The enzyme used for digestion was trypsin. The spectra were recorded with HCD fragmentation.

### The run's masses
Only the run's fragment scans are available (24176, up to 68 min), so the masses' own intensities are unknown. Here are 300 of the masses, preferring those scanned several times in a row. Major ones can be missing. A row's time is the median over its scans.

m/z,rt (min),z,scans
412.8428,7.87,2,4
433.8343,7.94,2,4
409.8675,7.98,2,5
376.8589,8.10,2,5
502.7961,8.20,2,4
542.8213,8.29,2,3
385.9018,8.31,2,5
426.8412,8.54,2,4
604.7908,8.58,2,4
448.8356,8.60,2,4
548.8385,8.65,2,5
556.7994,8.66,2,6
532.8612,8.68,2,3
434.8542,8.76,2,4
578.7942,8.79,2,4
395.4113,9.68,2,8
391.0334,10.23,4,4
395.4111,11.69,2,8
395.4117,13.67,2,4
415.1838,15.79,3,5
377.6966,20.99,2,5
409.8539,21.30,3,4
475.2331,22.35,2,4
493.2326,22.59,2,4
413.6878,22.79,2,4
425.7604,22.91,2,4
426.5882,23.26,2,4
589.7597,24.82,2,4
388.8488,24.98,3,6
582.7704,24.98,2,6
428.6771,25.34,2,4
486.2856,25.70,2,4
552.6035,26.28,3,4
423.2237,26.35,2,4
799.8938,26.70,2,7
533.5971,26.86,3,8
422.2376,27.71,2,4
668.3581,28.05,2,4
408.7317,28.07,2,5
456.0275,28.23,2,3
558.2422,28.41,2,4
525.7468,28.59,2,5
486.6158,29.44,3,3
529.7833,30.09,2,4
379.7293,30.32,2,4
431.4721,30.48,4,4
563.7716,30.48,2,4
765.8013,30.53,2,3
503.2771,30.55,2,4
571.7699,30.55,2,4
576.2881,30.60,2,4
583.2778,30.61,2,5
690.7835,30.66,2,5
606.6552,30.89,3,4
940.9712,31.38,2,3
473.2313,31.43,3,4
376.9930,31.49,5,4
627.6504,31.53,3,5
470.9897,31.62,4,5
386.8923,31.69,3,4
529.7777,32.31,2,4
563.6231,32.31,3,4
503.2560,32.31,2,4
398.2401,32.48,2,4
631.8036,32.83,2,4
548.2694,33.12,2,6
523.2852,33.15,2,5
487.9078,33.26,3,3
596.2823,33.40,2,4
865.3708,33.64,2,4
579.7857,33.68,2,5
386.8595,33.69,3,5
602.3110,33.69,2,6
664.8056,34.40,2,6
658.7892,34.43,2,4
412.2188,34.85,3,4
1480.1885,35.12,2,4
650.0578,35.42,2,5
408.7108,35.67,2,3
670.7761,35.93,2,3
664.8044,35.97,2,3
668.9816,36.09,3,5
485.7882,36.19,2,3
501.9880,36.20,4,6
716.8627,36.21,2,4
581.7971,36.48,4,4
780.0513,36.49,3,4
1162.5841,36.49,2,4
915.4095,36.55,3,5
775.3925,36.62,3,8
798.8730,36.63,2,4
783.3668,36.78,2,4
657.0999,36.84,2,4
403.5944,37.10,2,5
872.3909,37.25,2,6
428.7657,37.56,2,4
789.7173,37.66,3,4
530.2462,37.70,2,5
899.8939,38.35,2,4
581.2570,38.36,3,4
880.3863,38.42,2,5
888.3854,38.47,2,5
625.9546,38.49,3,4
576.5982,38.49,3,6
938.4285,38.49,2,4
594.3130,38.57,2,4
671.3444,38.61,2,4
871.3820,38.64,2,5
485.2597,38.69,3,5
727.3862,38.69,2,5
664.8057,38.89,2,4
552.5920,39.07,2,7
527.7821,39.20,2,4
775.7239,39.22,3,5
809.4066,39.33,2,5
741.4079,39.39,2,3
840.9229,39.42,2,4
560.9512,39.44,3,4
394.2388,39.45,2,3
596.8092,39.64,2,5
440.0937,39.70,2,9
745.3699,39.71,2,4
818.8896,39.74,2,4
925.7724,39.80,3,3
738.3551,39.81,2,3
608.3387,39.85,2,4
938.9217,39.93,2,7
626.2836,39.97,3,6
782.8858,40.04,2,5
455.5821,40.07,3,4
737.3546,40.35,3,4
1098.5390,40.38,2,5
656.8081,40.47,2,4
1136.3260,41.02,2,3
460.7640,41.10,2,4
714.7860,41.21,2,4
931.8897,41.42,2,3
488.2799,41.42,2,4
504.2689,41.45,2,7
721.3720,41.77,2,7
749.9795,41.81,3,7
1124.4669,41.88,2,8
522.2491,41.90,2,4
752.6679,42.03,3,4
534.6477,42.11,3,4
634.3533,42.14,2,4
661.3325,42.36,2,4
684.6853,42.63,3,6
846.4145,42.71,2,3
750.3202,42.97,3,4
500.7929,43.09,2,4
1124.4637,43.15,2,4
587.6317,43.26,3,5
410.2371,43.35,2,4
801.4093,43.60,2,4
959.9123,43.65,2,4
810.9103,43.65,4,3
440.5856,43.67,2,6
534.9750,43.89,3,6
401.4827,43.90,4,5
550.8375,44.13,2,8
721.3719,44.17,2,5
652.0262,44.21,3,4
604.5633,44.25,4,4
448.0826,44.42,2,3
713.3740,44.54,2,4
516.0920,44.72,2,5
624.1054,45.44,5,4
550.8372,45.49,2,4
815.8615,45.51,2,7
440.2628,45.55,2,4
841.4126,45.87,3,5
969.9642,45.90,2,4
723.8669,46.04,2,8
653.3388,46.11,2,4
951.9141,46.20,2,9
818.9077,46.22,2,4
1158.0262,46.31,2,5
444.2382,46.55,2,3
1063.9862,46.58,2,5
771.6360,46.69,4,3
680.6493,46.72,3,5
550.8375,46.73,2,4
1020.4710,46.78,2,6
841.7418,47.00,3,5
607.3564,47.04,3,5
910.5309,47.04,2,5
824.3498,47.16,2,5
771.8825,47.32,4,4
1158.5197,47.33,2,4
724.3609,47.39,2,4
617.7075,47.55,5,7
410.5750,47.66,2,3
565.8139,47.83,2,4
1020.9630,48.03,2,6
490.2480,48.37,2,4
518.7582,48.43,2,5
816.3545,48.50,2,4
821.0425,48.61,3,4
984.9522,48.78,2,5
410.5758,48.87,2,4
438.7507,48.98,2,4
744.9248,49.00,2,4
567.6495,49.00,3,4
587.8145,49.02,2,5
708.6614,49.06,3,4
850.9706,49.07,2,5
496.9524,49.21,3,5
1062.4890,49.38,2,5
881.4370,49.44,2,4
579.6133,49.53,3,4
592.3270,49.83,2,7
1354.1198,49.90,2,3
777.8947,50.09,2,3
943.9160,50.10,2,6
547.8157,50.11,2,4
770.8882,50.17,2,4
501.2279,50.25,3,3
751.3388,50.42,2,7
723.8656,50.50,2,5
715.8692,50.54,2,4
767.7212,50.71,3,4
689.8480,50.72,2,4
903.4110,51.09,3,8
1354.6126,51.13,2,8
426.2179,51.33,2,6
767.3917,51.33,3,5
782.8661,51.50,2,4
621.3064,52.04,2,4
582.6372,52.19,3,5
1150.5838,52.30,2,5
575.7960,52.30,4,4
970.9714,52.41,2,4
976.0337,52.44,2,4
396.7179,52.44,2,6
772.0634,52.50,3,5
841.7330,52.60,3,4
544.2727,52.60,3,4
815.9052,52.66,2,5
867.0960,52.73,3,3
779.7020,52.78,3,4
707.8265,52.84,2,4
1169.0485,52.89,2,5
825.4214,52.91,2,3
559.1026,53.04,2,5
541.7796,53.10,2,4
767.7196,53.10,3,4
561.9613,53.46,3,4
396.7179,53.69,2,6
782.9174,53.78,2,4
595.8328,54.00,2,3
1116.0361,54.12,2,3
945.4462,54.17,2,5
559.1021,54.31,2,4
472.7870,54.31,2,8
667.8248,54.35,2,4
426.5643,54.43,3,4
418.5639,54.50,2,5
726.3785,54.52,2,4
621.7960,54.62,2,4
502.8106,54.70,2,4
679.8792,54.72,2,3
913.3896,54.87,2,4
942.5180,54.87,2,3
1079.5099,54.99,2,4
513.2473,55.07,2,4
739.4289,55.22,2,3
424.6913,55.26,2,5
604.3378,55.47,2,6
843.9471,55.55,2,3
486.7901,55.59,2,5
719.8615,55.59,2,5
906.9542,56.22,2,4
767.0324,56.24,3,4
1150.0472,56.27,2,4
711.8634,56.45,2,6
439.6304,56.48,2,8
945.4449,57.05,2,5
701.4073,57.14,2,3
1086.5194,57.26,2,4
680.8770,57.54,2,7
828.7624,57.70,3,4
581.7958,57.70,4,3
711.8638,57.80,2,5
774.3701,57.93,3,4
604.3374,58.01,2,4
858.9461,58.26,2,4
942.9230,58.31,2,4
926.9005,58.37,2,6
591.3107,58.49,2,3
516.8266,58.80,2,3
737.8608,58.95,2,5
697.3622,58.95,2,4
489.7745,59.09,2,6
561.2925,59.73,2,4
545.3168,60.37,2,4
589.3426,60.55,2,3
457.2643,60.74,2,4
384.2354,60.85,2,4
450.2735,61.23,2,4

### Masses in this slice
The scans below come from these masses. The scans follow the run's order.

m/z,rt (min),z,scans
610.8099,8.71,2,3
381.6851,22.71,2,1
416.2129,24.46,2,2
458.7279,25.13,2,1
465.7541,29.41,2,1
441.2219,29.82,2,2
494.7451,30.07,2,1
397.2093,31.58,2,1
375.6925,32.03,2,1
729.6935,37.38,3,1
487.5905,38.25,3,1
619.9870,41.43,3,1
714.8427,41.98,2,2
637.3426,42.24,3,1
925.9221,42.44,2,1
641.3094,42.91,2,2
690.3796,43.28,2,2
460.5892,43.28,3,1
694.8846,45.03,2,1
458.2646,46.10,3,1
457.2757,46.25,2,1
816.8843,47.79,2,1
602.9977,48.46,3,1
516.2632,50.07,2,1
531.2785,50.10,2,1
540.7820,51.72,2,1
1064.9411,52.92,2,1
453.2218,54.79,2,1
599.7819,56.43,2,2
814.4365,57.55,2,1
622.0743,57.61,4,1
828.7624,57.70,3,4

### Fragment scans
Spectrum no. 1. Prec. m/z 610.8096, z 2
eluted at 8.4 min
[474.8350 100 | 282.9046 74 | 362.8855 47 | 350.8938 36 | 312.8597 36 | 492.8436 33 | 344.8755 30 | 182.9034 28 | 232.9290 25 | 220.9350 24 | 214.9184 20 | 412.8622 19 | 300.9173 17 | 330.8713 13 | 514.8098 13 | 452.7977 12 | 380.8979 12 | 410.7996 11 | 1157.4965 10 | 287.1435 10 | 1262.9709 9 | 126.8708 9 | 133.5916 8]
Peptide candidates: none found

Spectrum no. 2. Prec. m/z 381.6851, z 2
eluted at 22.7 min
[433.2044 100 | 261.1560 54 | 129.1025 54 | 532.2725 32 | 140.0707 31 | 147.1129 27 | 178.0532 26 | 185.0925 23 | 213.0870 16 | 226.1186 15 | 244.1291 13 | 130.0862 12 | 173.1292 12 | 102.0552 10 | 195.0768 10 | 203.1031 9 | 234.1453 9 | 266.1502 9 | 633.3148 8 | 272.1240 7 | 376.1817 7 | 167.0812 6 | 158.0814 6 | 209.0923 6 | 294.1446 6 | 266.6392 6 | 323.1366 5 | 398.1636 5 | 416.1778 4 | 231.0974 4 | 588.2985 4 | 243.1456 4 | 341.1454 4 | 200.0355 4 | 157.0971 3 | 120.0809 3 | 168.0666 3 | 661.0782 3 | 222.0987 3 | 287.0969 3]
Peptide candidates:
  ETVGDNK (prob. 99%)
Ion assignments: a1 102.0552, y1-H2O 129.1025, y1-NH3 130.0862, y1 147.1129, int(VG) 157.0971, a2 203.1031, b2-H2O 213.0870, b2 231.0974, y2-H2O 243.1456, y2-NH3 244.1291, y2 261.1560, y5^2 266.6392, int(VGD) 272.1240, int(GDN) 287.0969, y3 376.1817, y4-NH3 416.1778, y4 433.2044, y5 532.2725, y6 633.3148

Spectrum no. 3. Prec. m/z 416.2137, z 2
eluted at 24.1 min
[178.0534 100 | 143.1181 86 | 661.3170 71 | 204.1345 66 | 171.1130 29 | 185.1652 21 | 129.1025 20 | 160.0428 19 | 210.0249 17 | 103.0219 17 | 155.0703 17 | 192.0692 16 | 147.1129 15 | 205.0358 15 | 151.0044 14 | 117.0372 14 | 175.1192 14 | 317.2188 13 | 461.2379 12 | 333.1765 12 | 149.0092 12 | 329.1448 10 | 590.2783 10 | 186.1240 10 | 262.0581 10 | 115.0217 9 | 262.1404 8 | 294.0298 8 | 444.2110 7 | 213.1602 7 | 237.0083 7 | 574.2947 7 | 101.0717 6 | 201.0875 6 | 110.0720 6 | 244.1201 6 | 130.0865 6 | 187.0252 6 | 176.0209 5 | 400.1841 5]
Peptide candidates:
  AVAEQADK (prob. 99%)
Ion assignments: immonium Q 101.0717, y1-H2O 129.1025, y1-NH3 130.0865, a2 143.1181, y1 147.1129, b2 171.1130, y2 262.1404, int(AEQ) 329.1448, y3 333.1765, int(AEQA) 400.1841, y4-NH3 444.2110, y4 461.2379, y5 590.2783, y6 661.3170

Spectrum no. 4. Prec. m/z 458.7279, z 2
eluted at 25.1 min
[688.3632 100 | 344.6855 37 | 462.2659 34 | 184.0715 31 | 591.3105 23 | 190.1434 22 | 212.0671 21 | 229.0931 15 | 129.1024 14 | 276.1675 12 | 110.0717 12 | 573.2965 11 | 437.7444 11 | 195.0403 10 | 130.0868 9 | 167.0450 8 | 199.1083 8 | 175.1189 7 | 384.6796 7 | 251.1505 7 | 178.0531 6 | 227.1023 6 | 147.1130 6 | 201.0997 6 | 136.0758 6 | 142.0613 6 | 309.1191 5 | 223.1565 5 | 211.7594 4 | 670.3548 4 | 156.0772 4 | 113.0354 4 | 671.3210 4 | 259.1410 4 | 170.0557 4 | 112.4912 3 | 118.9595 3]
Peptide candidates:
  NNPESVTR (prob. 99%)
Ion assignments: y1 175.1189, int(PE-CO) 199.1083, a2 201.0997, b2-NH3 212.0671, int(PE) 227.1023, b2 229.0931, y2-NH3 259.1410, y2 276.1675, b3-NH3 309.1191, y6^2 344.6855, y4 462.2659, y5-H2O 573.2965, y5 591.3105, y6-H2O 670.3548, y6 688.3632

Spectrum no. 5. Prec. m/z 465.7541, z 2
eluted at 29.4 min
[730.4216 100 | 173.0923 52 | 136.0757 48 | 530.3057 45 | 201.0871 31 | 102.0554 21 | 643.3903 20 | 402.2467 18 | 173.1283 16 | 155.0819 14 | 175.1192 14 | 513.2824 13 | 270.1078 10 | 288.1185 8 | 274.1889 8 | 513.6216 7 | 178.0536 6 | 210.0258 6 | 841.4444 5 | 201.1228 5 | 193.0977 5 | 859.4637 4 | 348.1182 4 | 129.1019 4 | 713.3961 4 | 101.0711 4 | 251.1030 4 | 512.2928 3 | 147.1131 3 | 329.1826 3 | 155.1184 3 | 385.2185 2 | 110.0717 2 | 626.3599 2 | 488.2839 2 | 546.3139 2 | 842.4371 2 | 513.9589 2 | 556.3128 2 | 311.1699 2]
Peptide candidates:
  AESLQQVR (prob. 99%)
Ion assignments: immonium Q 101.0711, immonium E 102.0554, a2 173.0923, int(SL-CO) 173.1283, y1 175.1192, b2 201.0871, int(SL) 201.1228, b3-H2O 270.1078, y2 274.1889, b3 288.1185, int(SLQ-H2O) 311.1699, int(SLQ) 329.1826, y3-NH3 385.2185, y3 402.2467, y4-H2O 512.2928, y4-NH3 513.2824, y4 530.3057, y5-NH3 626.3599, y5 643.3903, y6-NH3 713.3961, y6 730.4216, y7-NH3 842.4371, y7 859.4637

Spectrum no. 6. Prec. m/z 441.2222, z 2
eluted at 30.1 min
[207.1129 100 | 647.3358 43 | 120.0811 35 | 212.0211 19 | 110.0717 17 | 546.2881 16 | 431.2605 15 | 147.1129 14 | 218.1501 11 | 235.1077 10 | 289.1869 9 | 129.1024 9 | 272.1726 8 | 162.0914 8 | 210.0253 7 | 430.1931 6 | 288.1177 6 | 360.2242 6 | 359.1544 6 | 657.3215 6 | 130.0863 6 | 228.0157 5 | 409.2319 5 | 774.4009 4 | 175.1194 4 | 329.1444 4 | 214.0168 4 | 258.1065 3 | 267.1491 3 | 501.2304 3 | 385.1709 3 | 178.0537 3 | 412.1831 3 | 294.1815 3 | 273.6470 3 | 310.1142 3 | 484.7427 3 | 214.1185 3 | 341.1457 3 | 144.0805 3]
Peptide candidates:
  SFTDAAAAK (prob. 99%)
Ion assignments: immonium F 120.0811, y1-H2O 129.1024, y1-NH3 130.0863, y1 147.1129, a2 207.1129, int(AAA) 214.1185, y2 218.1501, b2 235.1077, int(DAA) 258.1065, y6^2 273.6470, int(TDA) 288.1177, y3 289.1869, int(DAAA) 329.1444, int(TDAA) 359.1544, y4 360.2242, y5 431.2605, y6 546.2881, y7 647.3358

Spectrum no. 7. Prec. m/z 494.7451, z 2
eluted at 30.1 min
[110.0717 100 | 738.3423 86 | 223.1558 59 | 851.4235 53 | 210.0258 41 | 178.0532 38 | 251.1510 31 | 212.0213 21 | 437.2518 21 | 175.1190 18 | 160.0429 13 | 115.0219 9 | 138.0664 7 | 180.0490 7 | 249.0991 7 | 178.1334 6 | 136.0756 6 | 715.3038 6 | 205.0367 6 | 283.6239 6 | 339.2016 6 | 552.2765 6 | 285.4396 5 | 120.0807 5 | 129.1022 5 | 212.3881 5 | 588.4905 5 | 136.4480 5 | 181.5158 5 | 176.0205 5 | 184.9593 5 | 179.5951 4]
Peptide candidates:
  HLGEDYVR (prob. 99%)
Ion assignments: immonium H 110.0717, immonium Y 136.0756, y1 175.1190, a2 223.1558, b2 251.1510, y3 437.2518, y4 552.2765, b6 715.3038, y6 738.3423, y7 851.4235

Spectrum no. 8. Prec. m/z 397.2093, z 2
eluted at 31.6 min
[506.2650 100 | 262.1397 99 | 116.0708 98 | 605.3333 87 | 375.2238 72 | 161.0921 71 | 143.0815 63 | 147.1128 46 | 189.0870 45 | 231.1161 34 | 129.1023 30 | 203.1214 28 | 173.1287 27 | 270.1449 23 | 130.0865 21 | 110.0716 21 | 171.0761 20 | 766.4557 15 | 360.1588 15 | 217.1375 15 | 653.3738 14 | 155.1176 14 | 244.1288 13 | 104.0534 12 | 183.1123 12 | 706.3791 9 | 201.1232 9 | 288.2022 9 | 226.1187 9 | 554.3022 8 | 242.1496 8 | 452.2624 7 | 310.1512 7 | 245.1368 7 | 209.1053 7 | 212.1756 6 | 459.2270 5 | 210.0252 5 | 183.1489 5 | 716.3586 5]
Peptide candidates:
  STVMDLK (prob. 75%)
  STVMLDK (prob. 25%)
These differ by one swap of neighbours.
Ion assignments, assuming the first: immonium M 104.0534, y1-H2O 129.1023, y1-NH3 130.0865, y1 147.1128, a2 161.0921, b2-H2O 171.0761, int(TV-CO) 173.1287, int(TV-H2O) 183.1123, b2 189.0870, int(TV) 201.1232, int(VM-CO) 203.1214, int(VM) 231.1161, b3-H2O 270.1449, int(MDL) 360.1588, y3 375.2238, int(VMDL) 459.2270, y4 506.2650, y5 605.3333, y6 706.3791

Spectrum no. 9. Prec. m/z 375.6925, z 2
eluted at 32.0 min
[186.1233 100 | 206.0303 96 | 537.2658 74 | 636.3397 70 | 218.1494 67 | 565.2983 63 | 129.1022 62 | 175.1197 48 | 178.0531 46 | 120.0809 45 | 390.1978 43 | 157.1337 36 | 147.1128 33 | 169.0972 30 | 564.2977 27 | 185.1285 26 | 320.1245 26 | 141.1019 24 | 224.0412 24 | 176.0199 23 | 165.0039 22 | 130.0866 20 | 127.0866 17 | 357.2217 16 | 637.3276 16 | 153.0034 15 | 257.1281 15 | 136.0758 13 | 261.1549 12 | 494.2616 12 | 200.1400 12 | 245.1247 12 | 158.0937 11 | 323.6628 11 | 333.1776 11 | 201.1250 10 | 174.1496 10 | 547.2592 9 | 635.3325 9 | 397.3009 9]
Peptide candidates:
  NVFGDAK (prob. 99%)
Ion assignments: immonium F 120.0809, y1-H2O 129.1022, y1-NH3 130.0866, y1 147.1128, a2 186.1233, y2-H2O 200.1400, y2-NH3 201.1250, y2 218.1494, int(FGD) 320.1245, y3 333.1776, y4 390.1978, y5 537.2658, y6 636.3397

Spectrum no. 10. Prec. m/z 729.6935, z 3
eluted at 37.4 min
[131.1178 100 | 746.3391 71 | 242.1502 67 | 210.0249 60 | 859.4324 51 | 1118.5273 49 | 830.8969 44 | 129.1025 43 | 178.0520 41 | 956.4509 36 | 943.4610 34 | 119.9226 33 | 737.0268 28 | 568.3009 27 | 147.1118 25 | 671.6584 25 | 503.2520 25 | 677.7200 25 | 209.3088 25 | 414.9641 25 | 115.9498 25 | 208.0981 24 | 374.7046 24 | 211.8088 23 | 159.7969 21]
Peptide candidates:
  LQQ[Deamidated]RYEHLC[Carbamidomethyl]VINEQNNK (prob. 85%)
Ion assignments: y1-H2O 129.1025, y1 147.1118, b2 242.1502, y4 503.2520, y6 746.3391, y13^2 830.8969, y7 859.4324, b7 956.4509, y9 1118.5273

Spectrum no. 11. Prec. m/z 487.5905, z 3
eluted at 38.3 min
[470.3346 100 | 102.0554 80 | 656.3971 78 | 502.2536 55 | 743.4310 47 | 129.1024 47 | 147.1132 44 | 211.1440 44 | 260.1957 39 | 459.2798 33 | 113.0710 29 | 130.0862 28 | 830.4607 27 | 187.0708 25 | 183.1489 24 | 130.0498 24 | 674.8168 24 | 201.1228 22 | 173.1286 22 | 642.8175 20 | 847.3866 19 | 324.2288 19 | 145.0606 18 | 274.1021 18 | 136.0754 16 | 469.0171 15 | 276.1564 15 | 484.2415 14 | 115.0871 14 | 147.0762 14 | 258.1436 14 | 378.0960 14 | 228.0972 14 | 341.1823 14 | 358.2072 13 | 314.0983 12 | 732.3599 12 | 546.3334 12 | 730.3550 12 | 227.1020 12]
Peptide candidates:
  R[Deamidated]SLSGESSGEPLIK (prob. 90%)
Ion assignments: immonium E 102.0554, y1-H2O 129.1024, y1-NH3 130.0862, int(SG) 145.0606, y1 147.1132, int(SL-CO) 173.1286, int(PL-CO) 183.1489, int(GE) 187.0708, int(SL) 201.1228, int(PL) 211.1440, int(EP) 227.1020, b2-NH3 228.0972, int(LSG) 258.1436, y2 260.1957, int(SGE) 274.1021, int(PLI) 324.2288, b3-NH3 341.1823, b3 358.2072, y4 470.3346, b5 502.2536, y6 656.3971, y7 743.4310, y8 830.4607

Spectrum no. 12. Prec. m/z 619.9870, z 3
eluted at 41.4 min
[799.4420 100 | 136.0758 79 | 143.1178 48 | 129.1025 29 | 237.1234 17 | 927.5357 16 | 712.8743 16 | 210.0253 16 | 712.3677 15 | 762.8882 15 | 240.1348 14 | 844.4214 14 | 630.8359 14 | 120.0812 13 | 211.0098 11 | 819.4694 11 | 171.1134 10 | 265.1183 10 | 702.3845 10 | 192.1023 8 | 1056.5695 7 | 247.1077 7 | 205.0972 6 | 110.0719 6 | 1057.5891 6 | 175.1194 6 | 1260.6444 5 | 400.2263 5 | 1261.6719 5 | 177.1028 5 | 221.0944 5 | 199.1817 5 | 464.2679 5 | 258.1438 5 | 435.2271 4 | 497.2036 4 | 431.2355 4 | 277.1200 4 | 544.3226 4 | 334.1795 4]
Peptide candidates:
  GIYTYGFEKPSAIQQR (prob. 99%)
Ion assignments: immonium F 120.0812, immonium Y 136.0758, a2 143.1178, b2 171.1134, y1 175.1194, int(GF-CO) 177.1028, int(GF) 205.0972, int(YT-CO) 237.1234, int(EK-H2O) 240.1348, int(YT-H2O) 247.1077, int(EK) 258.1438, int(YT) 265.1183, int(FE) 277.1200, b3 334.1795, y7^2 400.2263, y3 431.2355, b4 435.2271, y8^2 464.2679, int(YGFE) 497.2036, y4 544.3226, y11^2 630.8359, y6 702.3845, y12^2 712.3677, y12^2 M+1 712.8743, y13^2 762.8882, y7 799.4420, y14^2 844.4214, y8 927.5357, y9 1056.5695, y11 1260.6444

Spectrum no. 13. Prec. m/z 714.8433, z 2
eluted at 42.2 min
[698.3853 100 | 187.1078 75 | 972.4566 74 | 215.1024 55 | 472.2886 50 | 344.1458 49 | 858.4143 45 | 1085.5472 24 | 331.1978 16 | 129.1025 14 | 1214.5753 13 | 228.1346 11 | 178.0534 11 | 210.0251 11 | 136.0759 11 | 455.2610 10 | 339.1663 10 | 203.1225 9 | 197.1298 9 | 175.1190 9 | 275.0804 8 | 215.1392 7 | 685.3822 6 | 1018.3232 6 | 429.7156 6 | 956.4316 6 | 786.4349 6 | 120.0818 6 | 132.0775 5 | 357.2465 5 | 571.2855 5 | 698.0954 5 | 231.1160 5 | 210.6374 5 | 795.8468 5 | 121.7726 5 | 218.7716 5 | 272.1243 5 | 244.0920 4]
Peptide candidates:
  DVEINC[Carbamidomethyl]PEPSIR (prob. 99%)
Ion assignments: y1 175.1190, a2 187.1078, b2 215.1024, int(IN) 228.1346, int(NC[Carbamidomethyl]) 275.0804, b3 344.1458, y7^2 429.7156, y4-NH3 455.2610, y4 472.2886, y6 698.3853, y7 858.4143, y8 972.4566, y9 1085.5472, y10 1214.5753

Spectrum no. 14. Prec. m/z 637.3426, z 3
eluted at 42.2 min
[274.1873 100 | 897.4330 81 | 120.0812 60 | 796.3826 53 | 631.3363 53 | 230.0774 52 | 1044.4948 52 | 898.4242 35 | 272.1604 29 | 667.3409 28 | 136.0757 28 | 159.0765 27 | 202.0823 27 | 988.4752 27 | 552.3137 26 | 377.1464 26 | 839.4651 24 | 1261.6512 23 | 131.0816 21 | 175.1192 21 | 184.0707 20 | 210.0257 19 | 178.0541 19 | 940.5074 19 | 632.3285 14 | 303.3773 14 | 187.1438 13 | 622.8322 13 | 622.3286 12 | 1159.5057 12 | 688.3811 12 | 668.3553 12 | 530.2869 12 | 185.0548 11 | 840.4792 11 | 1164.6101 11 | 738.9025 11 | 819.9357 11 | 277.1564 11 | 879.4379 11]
Peptide candidates:
  SALYTIPSHTHLLSDVR (prob. 99%)
Ion assignments: a2 131.0816, immonium Y 136.0757, b2 159.0765, y1 175.1192, b3 272.1604, y2 274.1873, y9-H2O^2 530.2869, y11-H2O^2 622.3286, y11-H2O^2 M+1 622.8322, y11^2 631.3363, y14^2 819.9357, y7 839.4651, y10 1164.6101, y11 1261.6512
Probably mixed in: NDFTEDTIYR [z=2] - b2 230.0774, b3 377.1464, y4 552.3137, y5 667.3409, y6 796.3826, y7 897.4330, y8 1044.4948

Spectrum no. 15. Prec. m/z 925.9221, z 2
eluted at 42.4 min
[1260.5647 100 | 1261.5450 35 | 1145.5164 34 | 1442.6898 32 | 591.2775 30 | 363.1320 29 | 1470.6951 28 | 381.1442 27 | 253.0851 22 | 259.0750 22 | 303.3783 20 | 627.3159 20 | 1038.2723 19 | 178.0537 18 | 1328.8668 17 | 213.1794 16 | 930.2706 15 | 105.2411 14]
Peptide candidates:
  RNLQDNFQEDPIQM[Oxidation]S (prob. 90%)
Ion assignments: y2 253.0851, y3-H2O 363.1320, y3 381.1442, y5 591.2775, b5 627.3159, b9 1145.5164, b10 1260.5647, b12 1470.6951

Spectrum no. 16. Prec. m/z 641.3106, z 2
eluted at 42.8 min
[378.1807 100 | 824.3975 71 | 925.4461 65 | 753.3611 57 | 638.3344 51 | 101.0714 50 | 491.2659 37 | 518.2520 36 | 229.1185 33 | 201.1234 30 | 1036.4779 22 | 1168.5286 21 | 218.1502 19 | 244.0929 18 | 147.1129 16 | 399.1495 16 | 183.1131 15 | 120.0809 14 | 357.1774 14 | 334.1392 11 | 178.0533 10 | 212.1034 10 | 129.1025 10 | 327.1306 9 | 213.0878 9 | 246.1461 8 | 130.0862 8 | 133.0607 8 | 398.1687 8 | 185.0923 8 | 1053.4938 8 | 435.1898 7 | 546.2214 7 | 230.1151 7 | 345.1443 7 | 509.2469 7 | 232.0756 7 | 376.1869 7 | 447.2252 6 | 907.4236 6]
Peptide candidates:
  LDQTADFIC[Carbamidomethyl]AK (prob. 99%)
Ion assignments: immonium Q 101.0714, immonium F 120.0809, y1-H2O 129.1025, y1-NH3 130.0862, y1 147.1129, a2 201.1234, int(QT-H2O) 212.1034, y2 218.1502, b2 229.1185, int(QT) 230.1151, int(C[Carbamidomethyl]A) 232.0756, int(DQ) 244.0929, int(ADF) 334.1392, b3 357.1774, int(DFI) 376.1869, y3 378.1807, int(TADF) 435.1898, int(ADFI) 447.2252, y4 491.2659, y9-H2O^2 518.2520, y5 638.3344, y6 753.3611, y7 824.3975, y8 925.4461, y9-NH3 1036.4779, y10 1168.5286

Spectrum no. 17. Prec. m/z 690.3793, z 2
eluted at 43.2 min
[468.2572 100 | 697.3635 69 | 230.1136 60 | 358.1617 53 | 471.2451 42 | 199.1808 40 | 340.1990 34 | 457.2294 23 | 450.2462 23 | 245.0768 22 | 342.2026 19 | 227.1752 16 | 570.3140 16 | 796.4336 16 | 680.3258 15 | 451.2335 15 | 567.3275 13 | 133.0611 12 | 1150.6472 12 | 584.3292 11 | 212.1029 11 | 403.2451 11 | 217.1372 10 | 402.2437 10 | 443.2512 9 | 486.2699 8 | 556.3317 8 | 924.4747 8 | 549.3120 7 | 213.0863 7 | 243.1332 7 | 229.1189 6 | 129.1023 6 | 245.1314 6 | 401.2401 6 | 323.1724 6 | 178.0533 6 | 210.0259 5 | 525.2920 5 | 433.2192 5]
Peptide candidates:
  LIDELVPNKQPN (prob. 99%)
Ion assignments: y1 133.0611, a2 199.1808, y2-H2O 212.1029, y2-NH3 213.0863, b2 227.1752, int(ID) 229.1189, y2 230.1136, int(EL) 243.1332, int(DE) 245.0768, int(PNK) 340.1990, b3 342.2026, int(IDE) 358.1617, a4 443.2512, int(DELV) 457.2294, y4-H2O 468.2572, b4 471.2451, y4 486.2699, a5 556.3317, b5 584.3292, y6 697.3635, y7 796.4336, b10 1150.6472

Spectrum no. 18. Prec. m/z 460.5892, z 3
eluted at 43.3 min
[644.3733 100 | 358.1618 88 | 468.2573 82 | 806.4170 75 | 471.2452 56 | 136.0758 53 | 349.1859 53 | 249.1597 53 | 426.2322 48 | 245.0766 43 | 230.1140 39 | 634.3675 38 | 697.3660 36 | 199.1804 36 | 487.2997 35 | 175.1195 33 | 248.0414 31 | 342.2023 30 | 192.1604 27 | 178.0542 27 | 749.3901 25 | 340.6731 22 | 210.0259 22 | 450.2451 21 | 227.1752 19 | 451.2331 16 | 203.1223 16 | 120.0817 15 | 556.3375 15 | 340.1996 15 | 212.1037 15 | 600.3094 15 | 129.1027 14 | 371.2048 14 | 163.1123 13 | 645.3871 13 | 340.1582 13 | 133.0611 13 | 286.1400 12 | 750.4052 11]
The same neutral mass as scan 17, in a different charge state and at about the same time. The peaks in common include that scan's b2, b3, b4, y1, y2 and y6.
Peptide candidates:
  LIDELVPNKQPN (prob. 99%)
Ion assignments: y1 133.0611, a2 199.1804, y2-H2O 212.1037, b2 227.1752, y2 230.1140, int(PNK) 340.1996, y6-NH3^2 340.6731, b3 342.2023, y6^2 349.1859, int(IDE) 358.1618, int(NKQ) 371.2048, y4-H2O 468.2573, b4 471.2452, y5 600.3094, y6 697.3660

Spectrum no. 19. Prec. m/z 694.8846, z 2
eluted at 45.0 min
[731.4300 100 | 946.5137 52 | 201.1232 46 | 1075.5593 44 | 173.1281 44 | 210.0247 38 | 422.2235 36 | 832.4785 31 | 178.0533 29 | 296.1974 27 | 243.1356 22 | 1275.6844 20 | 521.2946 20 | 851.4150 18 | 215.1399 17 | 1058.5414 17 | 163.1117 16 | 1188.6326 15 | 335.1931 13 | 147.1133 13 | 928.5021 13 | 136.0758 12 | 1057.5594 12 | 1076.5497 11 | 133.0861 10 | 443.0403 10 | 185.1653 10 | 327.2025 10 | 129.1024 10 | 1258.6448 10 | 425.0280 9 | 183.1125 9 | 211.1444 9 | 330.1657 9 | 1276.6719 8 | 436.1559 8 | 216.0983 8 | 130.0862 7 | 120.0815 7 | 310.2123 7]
Peptide candidates:
  ISLENTPLVSSTK (prob. 99%)
Ion assignments: y1-H2O 129.1024, y1-NH3 130.0862, y1 147.1133, a2 173.1281, b2-H2O 183.1125, b2 201.1232, int(PL) 211.1444, int(LE-CO) 215.1399, int(NT) 216.0983, int(LE) 243.1356, b3-H2O 296.1974, int(PLV) 310.2123, int(SLE) 330.1657, y3 335.1931, y4 422.2235, y5 521.2946, y7 731.4300, y8 832.4785, y9-H2O 928.5021, y9 946.5137, y10-H2O 1057.5594, y10-NH3 1058.5414, y10 1075.5593, y11 1188.6326, y12-NH3 1258.6448, y12 1275.6844

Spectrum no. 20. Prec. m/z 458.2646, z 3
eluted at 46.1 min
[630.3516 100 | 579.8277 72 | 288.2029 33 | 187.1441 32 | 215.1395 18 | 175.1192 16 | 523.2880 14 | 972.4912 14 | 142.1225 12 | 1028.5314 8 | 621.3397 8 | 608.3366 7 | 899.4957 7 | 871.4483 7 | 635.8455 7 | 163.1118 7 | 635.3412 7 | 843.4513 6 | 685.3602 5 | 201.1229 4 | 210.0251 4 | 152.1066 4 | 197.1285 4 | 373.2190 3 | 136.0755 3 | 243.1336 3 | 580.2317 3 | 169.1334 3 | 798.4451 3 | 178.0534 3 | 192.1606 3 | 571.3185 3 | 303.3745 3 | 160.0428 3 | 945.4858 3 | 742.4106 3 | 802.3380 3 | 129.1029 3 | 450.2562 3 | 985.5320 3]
Peptide candidates:
  ITLETLREEIR (prob. 90%)
Ion assignments: y1 175.1192, a2 187.1441, b2-H2O 197.1285, b2 215.1395, int(LE) 243.1336, y2 288.2029, y7-NH3^2 450.2562, y8^2 523.2880, y9-NH3^2 571.3185, y9^2 579.8277, y10^2 630.3516, y5-NH3 685.3602, y6-NH3 798.4451, y7-NH3 899.4957, y8-NH3 1028.5314

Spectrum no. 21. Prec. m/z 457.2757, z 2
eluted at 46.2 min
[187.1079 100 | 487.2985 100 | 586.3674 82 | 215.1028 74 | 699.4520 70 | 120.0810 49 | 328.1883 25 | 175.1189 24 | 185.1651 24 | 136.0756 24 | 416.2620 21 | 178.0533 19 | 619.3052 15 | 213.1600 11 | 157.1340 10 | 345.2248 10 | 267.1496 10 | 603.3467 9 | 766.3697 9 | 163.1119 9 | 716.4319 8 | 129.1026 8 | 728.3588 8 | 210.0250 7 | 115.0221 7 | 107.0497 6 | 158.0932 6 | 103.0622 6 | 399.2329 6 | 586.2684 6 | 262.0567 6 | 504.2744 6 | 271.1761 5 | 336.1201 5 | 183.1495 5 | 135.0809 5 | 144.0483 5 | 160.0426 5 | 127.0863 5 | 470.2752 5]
Peptide candidates:
  DVLVAAGLR (prob. 99%)
Ion assignments: y1-NH3 158.0932, y1 175.1189, int(VL-CO) 185.1651, a2 187.1079, int(VL) 213.1600, b2 215.1028, y2-NH3 271.1761, b3 328.1883, y3 345.2248, y4-NH3 399.2329, y4 416.2620, y5-NH3 470.2752, y5 487.2985, y6 586.3674, y7 699.4520

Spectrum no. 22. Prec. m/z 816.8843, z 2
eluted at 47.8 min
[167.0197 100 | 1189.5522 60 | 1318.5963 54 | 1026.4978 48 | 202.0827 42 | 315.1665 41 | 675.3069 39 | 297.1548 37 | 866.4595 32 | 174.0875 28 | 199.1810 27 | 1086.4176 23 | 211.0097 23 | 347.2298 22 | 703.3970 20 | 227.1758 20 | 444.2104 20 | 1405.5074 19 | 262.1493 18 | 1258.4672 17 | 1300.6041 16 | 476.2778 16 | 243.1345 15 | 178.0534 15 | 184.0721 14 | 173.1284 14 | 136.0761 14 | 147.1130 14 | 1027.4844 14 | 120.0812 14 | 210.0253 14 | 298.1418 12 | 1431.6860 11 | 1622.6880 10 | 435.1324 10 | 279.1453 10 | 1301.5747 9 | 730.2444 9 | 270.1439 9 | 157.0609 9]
Peptide candidates:
  NSIEYC[Carbamidomethyl]YNLESLK (prob. 99%)
Ion assignments: immonium Y 136.0761, y1 147.1130, a2 174.0875, b2-H2O 184.0721, b2 202.0827, int(IE) 243.1345, b3-H2O 297.1548, b3-NH3 298.1418, b3 315.1665, y3 347.2298, b4 444.2104, y4 476.2778, y6 703.3970, y7 866.4595, y8 1026.4978, y9 1189.5522, y10-H2O 1300.6041, y10-NH3 1301.5747, y10 1318.5963, y11 1431.6860

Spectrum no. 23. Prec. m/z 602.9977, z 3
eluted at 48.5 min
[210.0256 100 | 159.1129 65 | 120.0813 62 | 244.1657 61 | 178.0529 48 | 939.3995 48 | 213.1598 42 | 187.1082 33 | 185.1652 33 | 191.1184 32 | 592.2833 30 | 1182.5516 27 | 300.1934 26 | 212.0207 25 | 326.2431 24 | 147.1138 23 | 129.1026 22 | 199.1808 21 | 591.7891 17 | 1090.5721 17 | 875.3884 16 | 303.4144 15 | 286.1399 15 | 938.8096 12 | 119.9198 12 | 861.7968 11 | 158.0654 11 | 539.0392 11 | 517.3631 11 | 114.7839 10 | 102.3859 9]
Peptide candidates:
  SVLVLIPLQSM[Oxidation]HNDPK (prob. 85%)
Ion assignments: y1-H2O 129.1026, y1 147.1138, a2 159.1129, b2 187.1082, y2 244.1657, b3 300.1934, int(LVL) 326.2431, y10^2 591.7891, y5-H2O 592.2833, y10 1182.5516

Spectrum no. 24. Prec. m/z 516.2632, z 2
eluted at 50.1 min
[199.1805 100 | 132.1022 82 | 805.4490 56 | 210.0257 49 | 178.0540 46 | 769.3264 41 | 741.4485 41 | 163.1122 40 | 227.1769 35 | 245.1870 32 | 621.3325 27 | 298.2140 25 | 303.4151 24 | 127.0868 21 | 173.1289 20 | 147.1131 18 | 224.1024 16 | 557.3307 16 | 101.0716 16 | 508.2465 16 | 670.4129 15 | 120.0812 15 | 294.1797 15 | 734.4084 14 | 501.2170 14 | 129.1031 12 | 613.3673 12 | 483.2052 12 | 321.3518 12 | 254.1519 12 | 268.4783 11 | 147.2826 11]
Peptide candidates: not identified

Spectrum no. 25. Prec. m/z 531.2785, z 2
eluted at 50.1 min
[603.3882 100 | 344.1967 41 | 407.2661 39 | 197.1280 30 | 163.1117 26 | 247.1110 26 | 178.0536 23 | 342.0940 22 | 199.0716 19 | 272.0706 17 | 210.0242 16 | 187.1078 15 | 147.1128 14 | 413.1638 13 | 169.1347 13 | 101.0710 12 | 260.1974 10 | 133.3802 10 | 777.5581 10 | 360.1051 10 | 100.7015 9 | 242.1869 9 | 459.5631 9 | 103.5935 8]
Peptide candidates:
  EDDVPVFLK (prob. 99%)
Ion assignments: y1 147.1128, y2-H2O 242.1869, y2 260.1974, b3-H2O 342.0940, int(PVF) 344.1967, b3 360.1051, y3 407.2661, y5 603.3882

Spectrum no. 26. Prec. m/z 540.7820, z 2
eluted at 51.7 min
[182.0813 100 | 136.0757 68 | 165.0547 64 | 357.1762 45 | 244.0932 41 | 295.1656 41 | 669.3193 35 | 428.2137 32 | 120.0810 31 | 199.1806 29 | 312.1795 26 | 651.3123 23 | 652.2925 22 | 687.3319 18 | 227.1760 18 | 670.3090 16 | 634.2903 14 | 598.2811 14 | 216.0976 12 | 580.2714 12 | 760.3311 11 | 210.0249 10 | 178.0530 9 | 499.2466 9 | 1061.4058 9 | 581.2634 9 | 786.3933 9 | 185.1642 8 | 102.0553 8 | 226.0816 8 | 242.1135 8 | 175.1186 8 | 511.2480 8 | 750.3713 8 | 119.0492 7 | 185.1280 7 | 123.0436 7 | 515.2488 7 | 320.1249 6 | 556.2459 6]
Peptide candidates:
  NELASTAVIY (prob. 99%)
Ion assignments: immonium E 102.0553, immonium Y 136.0757, y1 182.0813, int(LA) 185.1280, a2 216.0976, b2-H2O 226.0816, b2 244.0932, y2 295.1656, b3 357.1762, b4 428.2137, b5 515.2488, b6-H2O 598.2811, b7-H2O 669.3193, b7-NH3 670.3090, b7 687.3319, b8 786.3933

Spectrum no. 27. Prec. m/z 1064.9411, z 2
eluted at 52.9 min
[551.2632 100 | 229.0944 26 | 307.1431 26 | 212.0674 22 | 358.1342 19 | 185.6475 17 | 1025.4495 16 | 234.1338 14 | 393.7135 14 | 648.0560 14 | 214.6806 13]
Peptide candidates:
  NNETGDYFYC[Carbamidomethyl]SNLPFC[Carbamidomethyl]K (prob. 90%)
Ion assignments: b2-NH3 212.0674, b2 229.0944, y2 307.1431, b3 358.1342, y4 551.2632, y8 1025.4495

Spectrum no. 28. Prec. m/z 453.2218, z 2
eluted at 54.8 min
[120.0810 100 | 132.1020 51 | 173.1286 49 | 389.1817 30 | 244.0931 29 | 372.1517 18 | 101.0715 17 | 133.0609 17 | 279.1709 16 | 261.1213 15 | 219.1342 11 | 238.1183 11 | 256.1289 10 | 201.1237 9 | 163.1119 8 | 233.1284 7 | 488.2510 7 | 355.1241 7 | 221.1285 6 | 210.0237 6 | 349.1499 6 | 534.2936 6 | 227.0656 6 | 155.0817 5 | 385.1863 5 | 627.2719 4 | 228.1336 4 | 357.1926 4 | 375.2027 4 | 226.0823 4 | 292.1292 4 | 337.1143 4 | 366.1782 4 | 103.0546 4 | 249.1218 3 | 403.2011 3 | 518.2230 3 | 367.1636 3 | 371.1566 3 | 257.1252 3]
Peptide candidates:
  DQQPGTFL (prob. 95%)
Ion assignments: immonium Q 101.0715, immonium F 120.0810, y1 132.1020, int(PG) 155.0817, int(TF-CO) 221.1285, b2-H2O 226.0823, b2-NH3 227.0656, int(PGT-H2O) 238.1183, b2 244.0931, int(TF) 249.1218, int(PGT) 256.1289, int(QQ) 257.1252, y2 279.1709, b3-NH3 355.1241, b3 372.1517, int(PGTF) 403.2011, y5 534.2936, b6 627.2719

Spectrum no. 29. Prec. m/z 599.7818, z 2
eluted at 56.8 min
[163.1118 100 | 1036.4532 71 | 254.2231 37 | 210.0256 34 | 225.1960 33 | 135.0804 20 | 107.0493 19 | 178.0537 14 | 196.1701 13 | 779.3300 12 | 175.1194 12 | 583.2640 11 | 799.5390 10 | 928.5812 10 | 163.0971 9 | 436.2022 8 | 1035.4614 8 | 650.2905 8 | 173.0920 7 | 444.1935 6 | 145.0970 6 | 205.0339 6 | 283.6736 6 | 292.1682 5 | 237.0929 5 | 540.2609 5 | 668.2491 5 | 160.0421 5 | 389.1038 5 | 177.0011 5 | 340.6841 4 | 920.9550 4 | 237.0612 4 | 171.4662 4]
Peptide candidates: no reliable match

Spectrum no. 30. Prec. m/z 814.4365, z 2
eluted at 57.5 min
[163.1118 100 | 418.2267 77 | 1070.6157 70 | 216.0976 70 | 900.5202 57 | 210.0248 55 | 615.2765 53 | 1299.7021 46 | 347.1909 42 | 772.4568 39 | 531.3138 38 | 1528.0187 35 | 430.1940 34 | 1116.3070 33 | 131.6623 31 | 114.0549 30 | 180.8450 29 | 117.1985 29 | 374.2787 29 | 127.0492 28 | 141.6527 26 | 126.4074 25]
Peptide candidates:
  [Acetyl]-ASQTQGIQQLLAAEK (prob. 99%)
Ion assignments: b1 114.0549, int(SQ) 216.0976, y3 347.1909, y4 418.2267, b4 430.1940, y5 531.3138, b6 615.2765, y7 772.4568, y8 900.5202, y10 1070.6157, y12 1299.7021

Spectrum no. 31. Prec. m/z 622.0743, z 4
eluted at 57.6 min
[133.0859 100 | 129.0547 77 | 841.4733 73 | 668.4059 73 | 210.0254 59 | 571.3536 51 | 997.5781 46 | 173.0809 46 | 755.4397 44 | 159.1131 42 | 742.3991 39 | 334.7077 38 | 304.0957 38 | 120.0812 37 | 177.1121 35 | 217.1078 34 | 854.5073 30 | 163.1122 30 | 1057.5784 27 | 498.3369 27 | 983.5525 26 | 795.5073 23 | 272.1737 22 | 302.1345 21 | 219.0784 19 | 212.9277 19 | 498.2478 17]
Peptide candidates:
  GPQTGGISGLDSFGNLEVSPPVTVR via the M+1 peak (prob. 60%)
Ion assignments: immonium F 120.0812, y6^2 334.7077, y5 571.3536, y6 668.4059, y14-H2O^2 742.3991, y7 755.4397, y8 854.5073, y9 983.5525

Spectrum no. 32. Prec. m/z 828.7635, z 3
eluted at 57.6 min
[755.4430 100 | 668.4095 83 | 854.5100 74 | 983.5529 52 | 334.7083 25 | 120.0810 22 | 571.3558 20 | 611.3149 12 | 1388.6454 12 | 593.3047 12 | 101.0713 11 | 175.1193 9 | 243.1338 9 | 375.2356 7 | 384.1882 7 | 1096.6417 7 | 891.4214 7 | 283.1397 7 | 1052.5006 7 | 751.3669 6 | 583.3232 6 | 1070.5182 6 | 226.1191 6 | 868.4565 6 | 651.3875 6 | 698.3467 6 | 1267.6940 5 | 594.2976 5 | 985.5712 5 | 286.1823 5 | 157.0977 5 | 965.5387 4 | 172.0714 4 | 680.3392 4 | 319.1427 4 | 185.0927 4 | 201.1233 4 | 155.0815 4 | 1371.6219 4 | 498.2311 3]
Peptide candidates:
  GPQTGGISGLDSFGNLEVSPPVTVR (prob. 99%)
Ion assignments: immonium Q 101.0713, immonium F 120.0810, b2 155.0815, int(SP-CO) 157.0977, int(GN) 172.0714, y1 175.1193, int(SP) 185.0927, int(IS) 201.1233, int(PQ) 226.1191, int(LE) 243.1338, b3 283.1397, y5^2 286.1823, int(FGN) 319.1427, y6^2 334.7083, y3 375.2356, b4 384.1882, b6 498.2311, y5 571.3558, a7 583.3232, b7-H2O 593.3047, b7 611.3149, y6-NH3 651.3875, y6 668.4095, b8-H2O 680.3392, b8 698.3467, y7 755.4430, y8 854.5100, b10 868.4565, y9-H2O 965.5387, y9 983.5529, b12-H2O 1052.5006, b12 1070.5182, y10 1096.6417, y12 1267.6940, b15-NH3 1371.6219, b15 1388.6454

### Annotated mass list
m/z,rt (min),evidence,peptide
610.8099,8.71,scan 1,unlabelled
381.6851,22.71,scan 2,ETVGDNK
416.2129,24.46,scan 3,AVAEQADK
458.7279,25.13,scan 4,NNPESVTR
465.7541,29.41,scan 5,AESLQQVR
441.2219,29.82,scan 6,SFTDAAAAK
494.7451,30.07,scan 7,HLGEDYVR
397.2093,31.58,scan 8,STVMDLK (uncertain)
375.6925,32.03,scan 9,NVFGDAK
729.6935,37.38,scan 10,LQQ[Deamidated]RYEHLC[Carbamidomethyl]VINEQNNK
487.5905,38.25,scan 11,R[Deamidated]SLSGESSGEPLIK
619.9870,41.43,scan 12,GIYTYGFEKPSAIQQR
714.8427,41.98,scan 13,DVEINC[Carbamidomethyl]PEPSIR
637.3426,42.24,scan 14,SALYTIPSHTHLLSDVR
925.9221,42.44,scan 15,RNLQDNFQEDPIQM[Oxidation]S
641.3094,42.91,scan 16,LDQTADFIC[Carbamidomethyl]AK
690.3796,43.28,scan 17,LIDELVPNKQPN
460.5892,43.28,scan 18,LIDELVPNKQPN
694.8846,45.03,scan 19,ISLENTPLVSSTK
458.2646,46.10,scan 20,ITLETLREEIR
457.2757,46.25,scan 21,DVLVAAGLR
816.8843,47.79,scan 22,NSIEYC[Carbamidomethyl]YNLESLK
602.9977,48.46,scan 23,SVLVLIPLQSM[Oxidation]HNDPK
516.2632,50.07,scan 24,unlabelled
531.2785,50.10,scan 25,EDDVPVFLK
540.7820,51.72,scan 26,NELASTAVIY
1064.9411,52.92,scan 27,NNETGDYFYC[Carbamidomethyl]SNLPFC[Carbamidomethyl]K
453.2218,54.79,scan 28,DQQPGTFL
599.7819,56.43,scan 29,unlabelled
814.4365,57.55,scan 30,[Acetyl]-ASQTQGIQQLLAAEK
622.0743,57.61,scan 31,GPQTGGISGLDSFGNLEVSPPVTVR via the M+1 peak (uncertain)
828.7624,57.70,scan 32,GPQTGGISGLDSFGNLEVSPPVTVR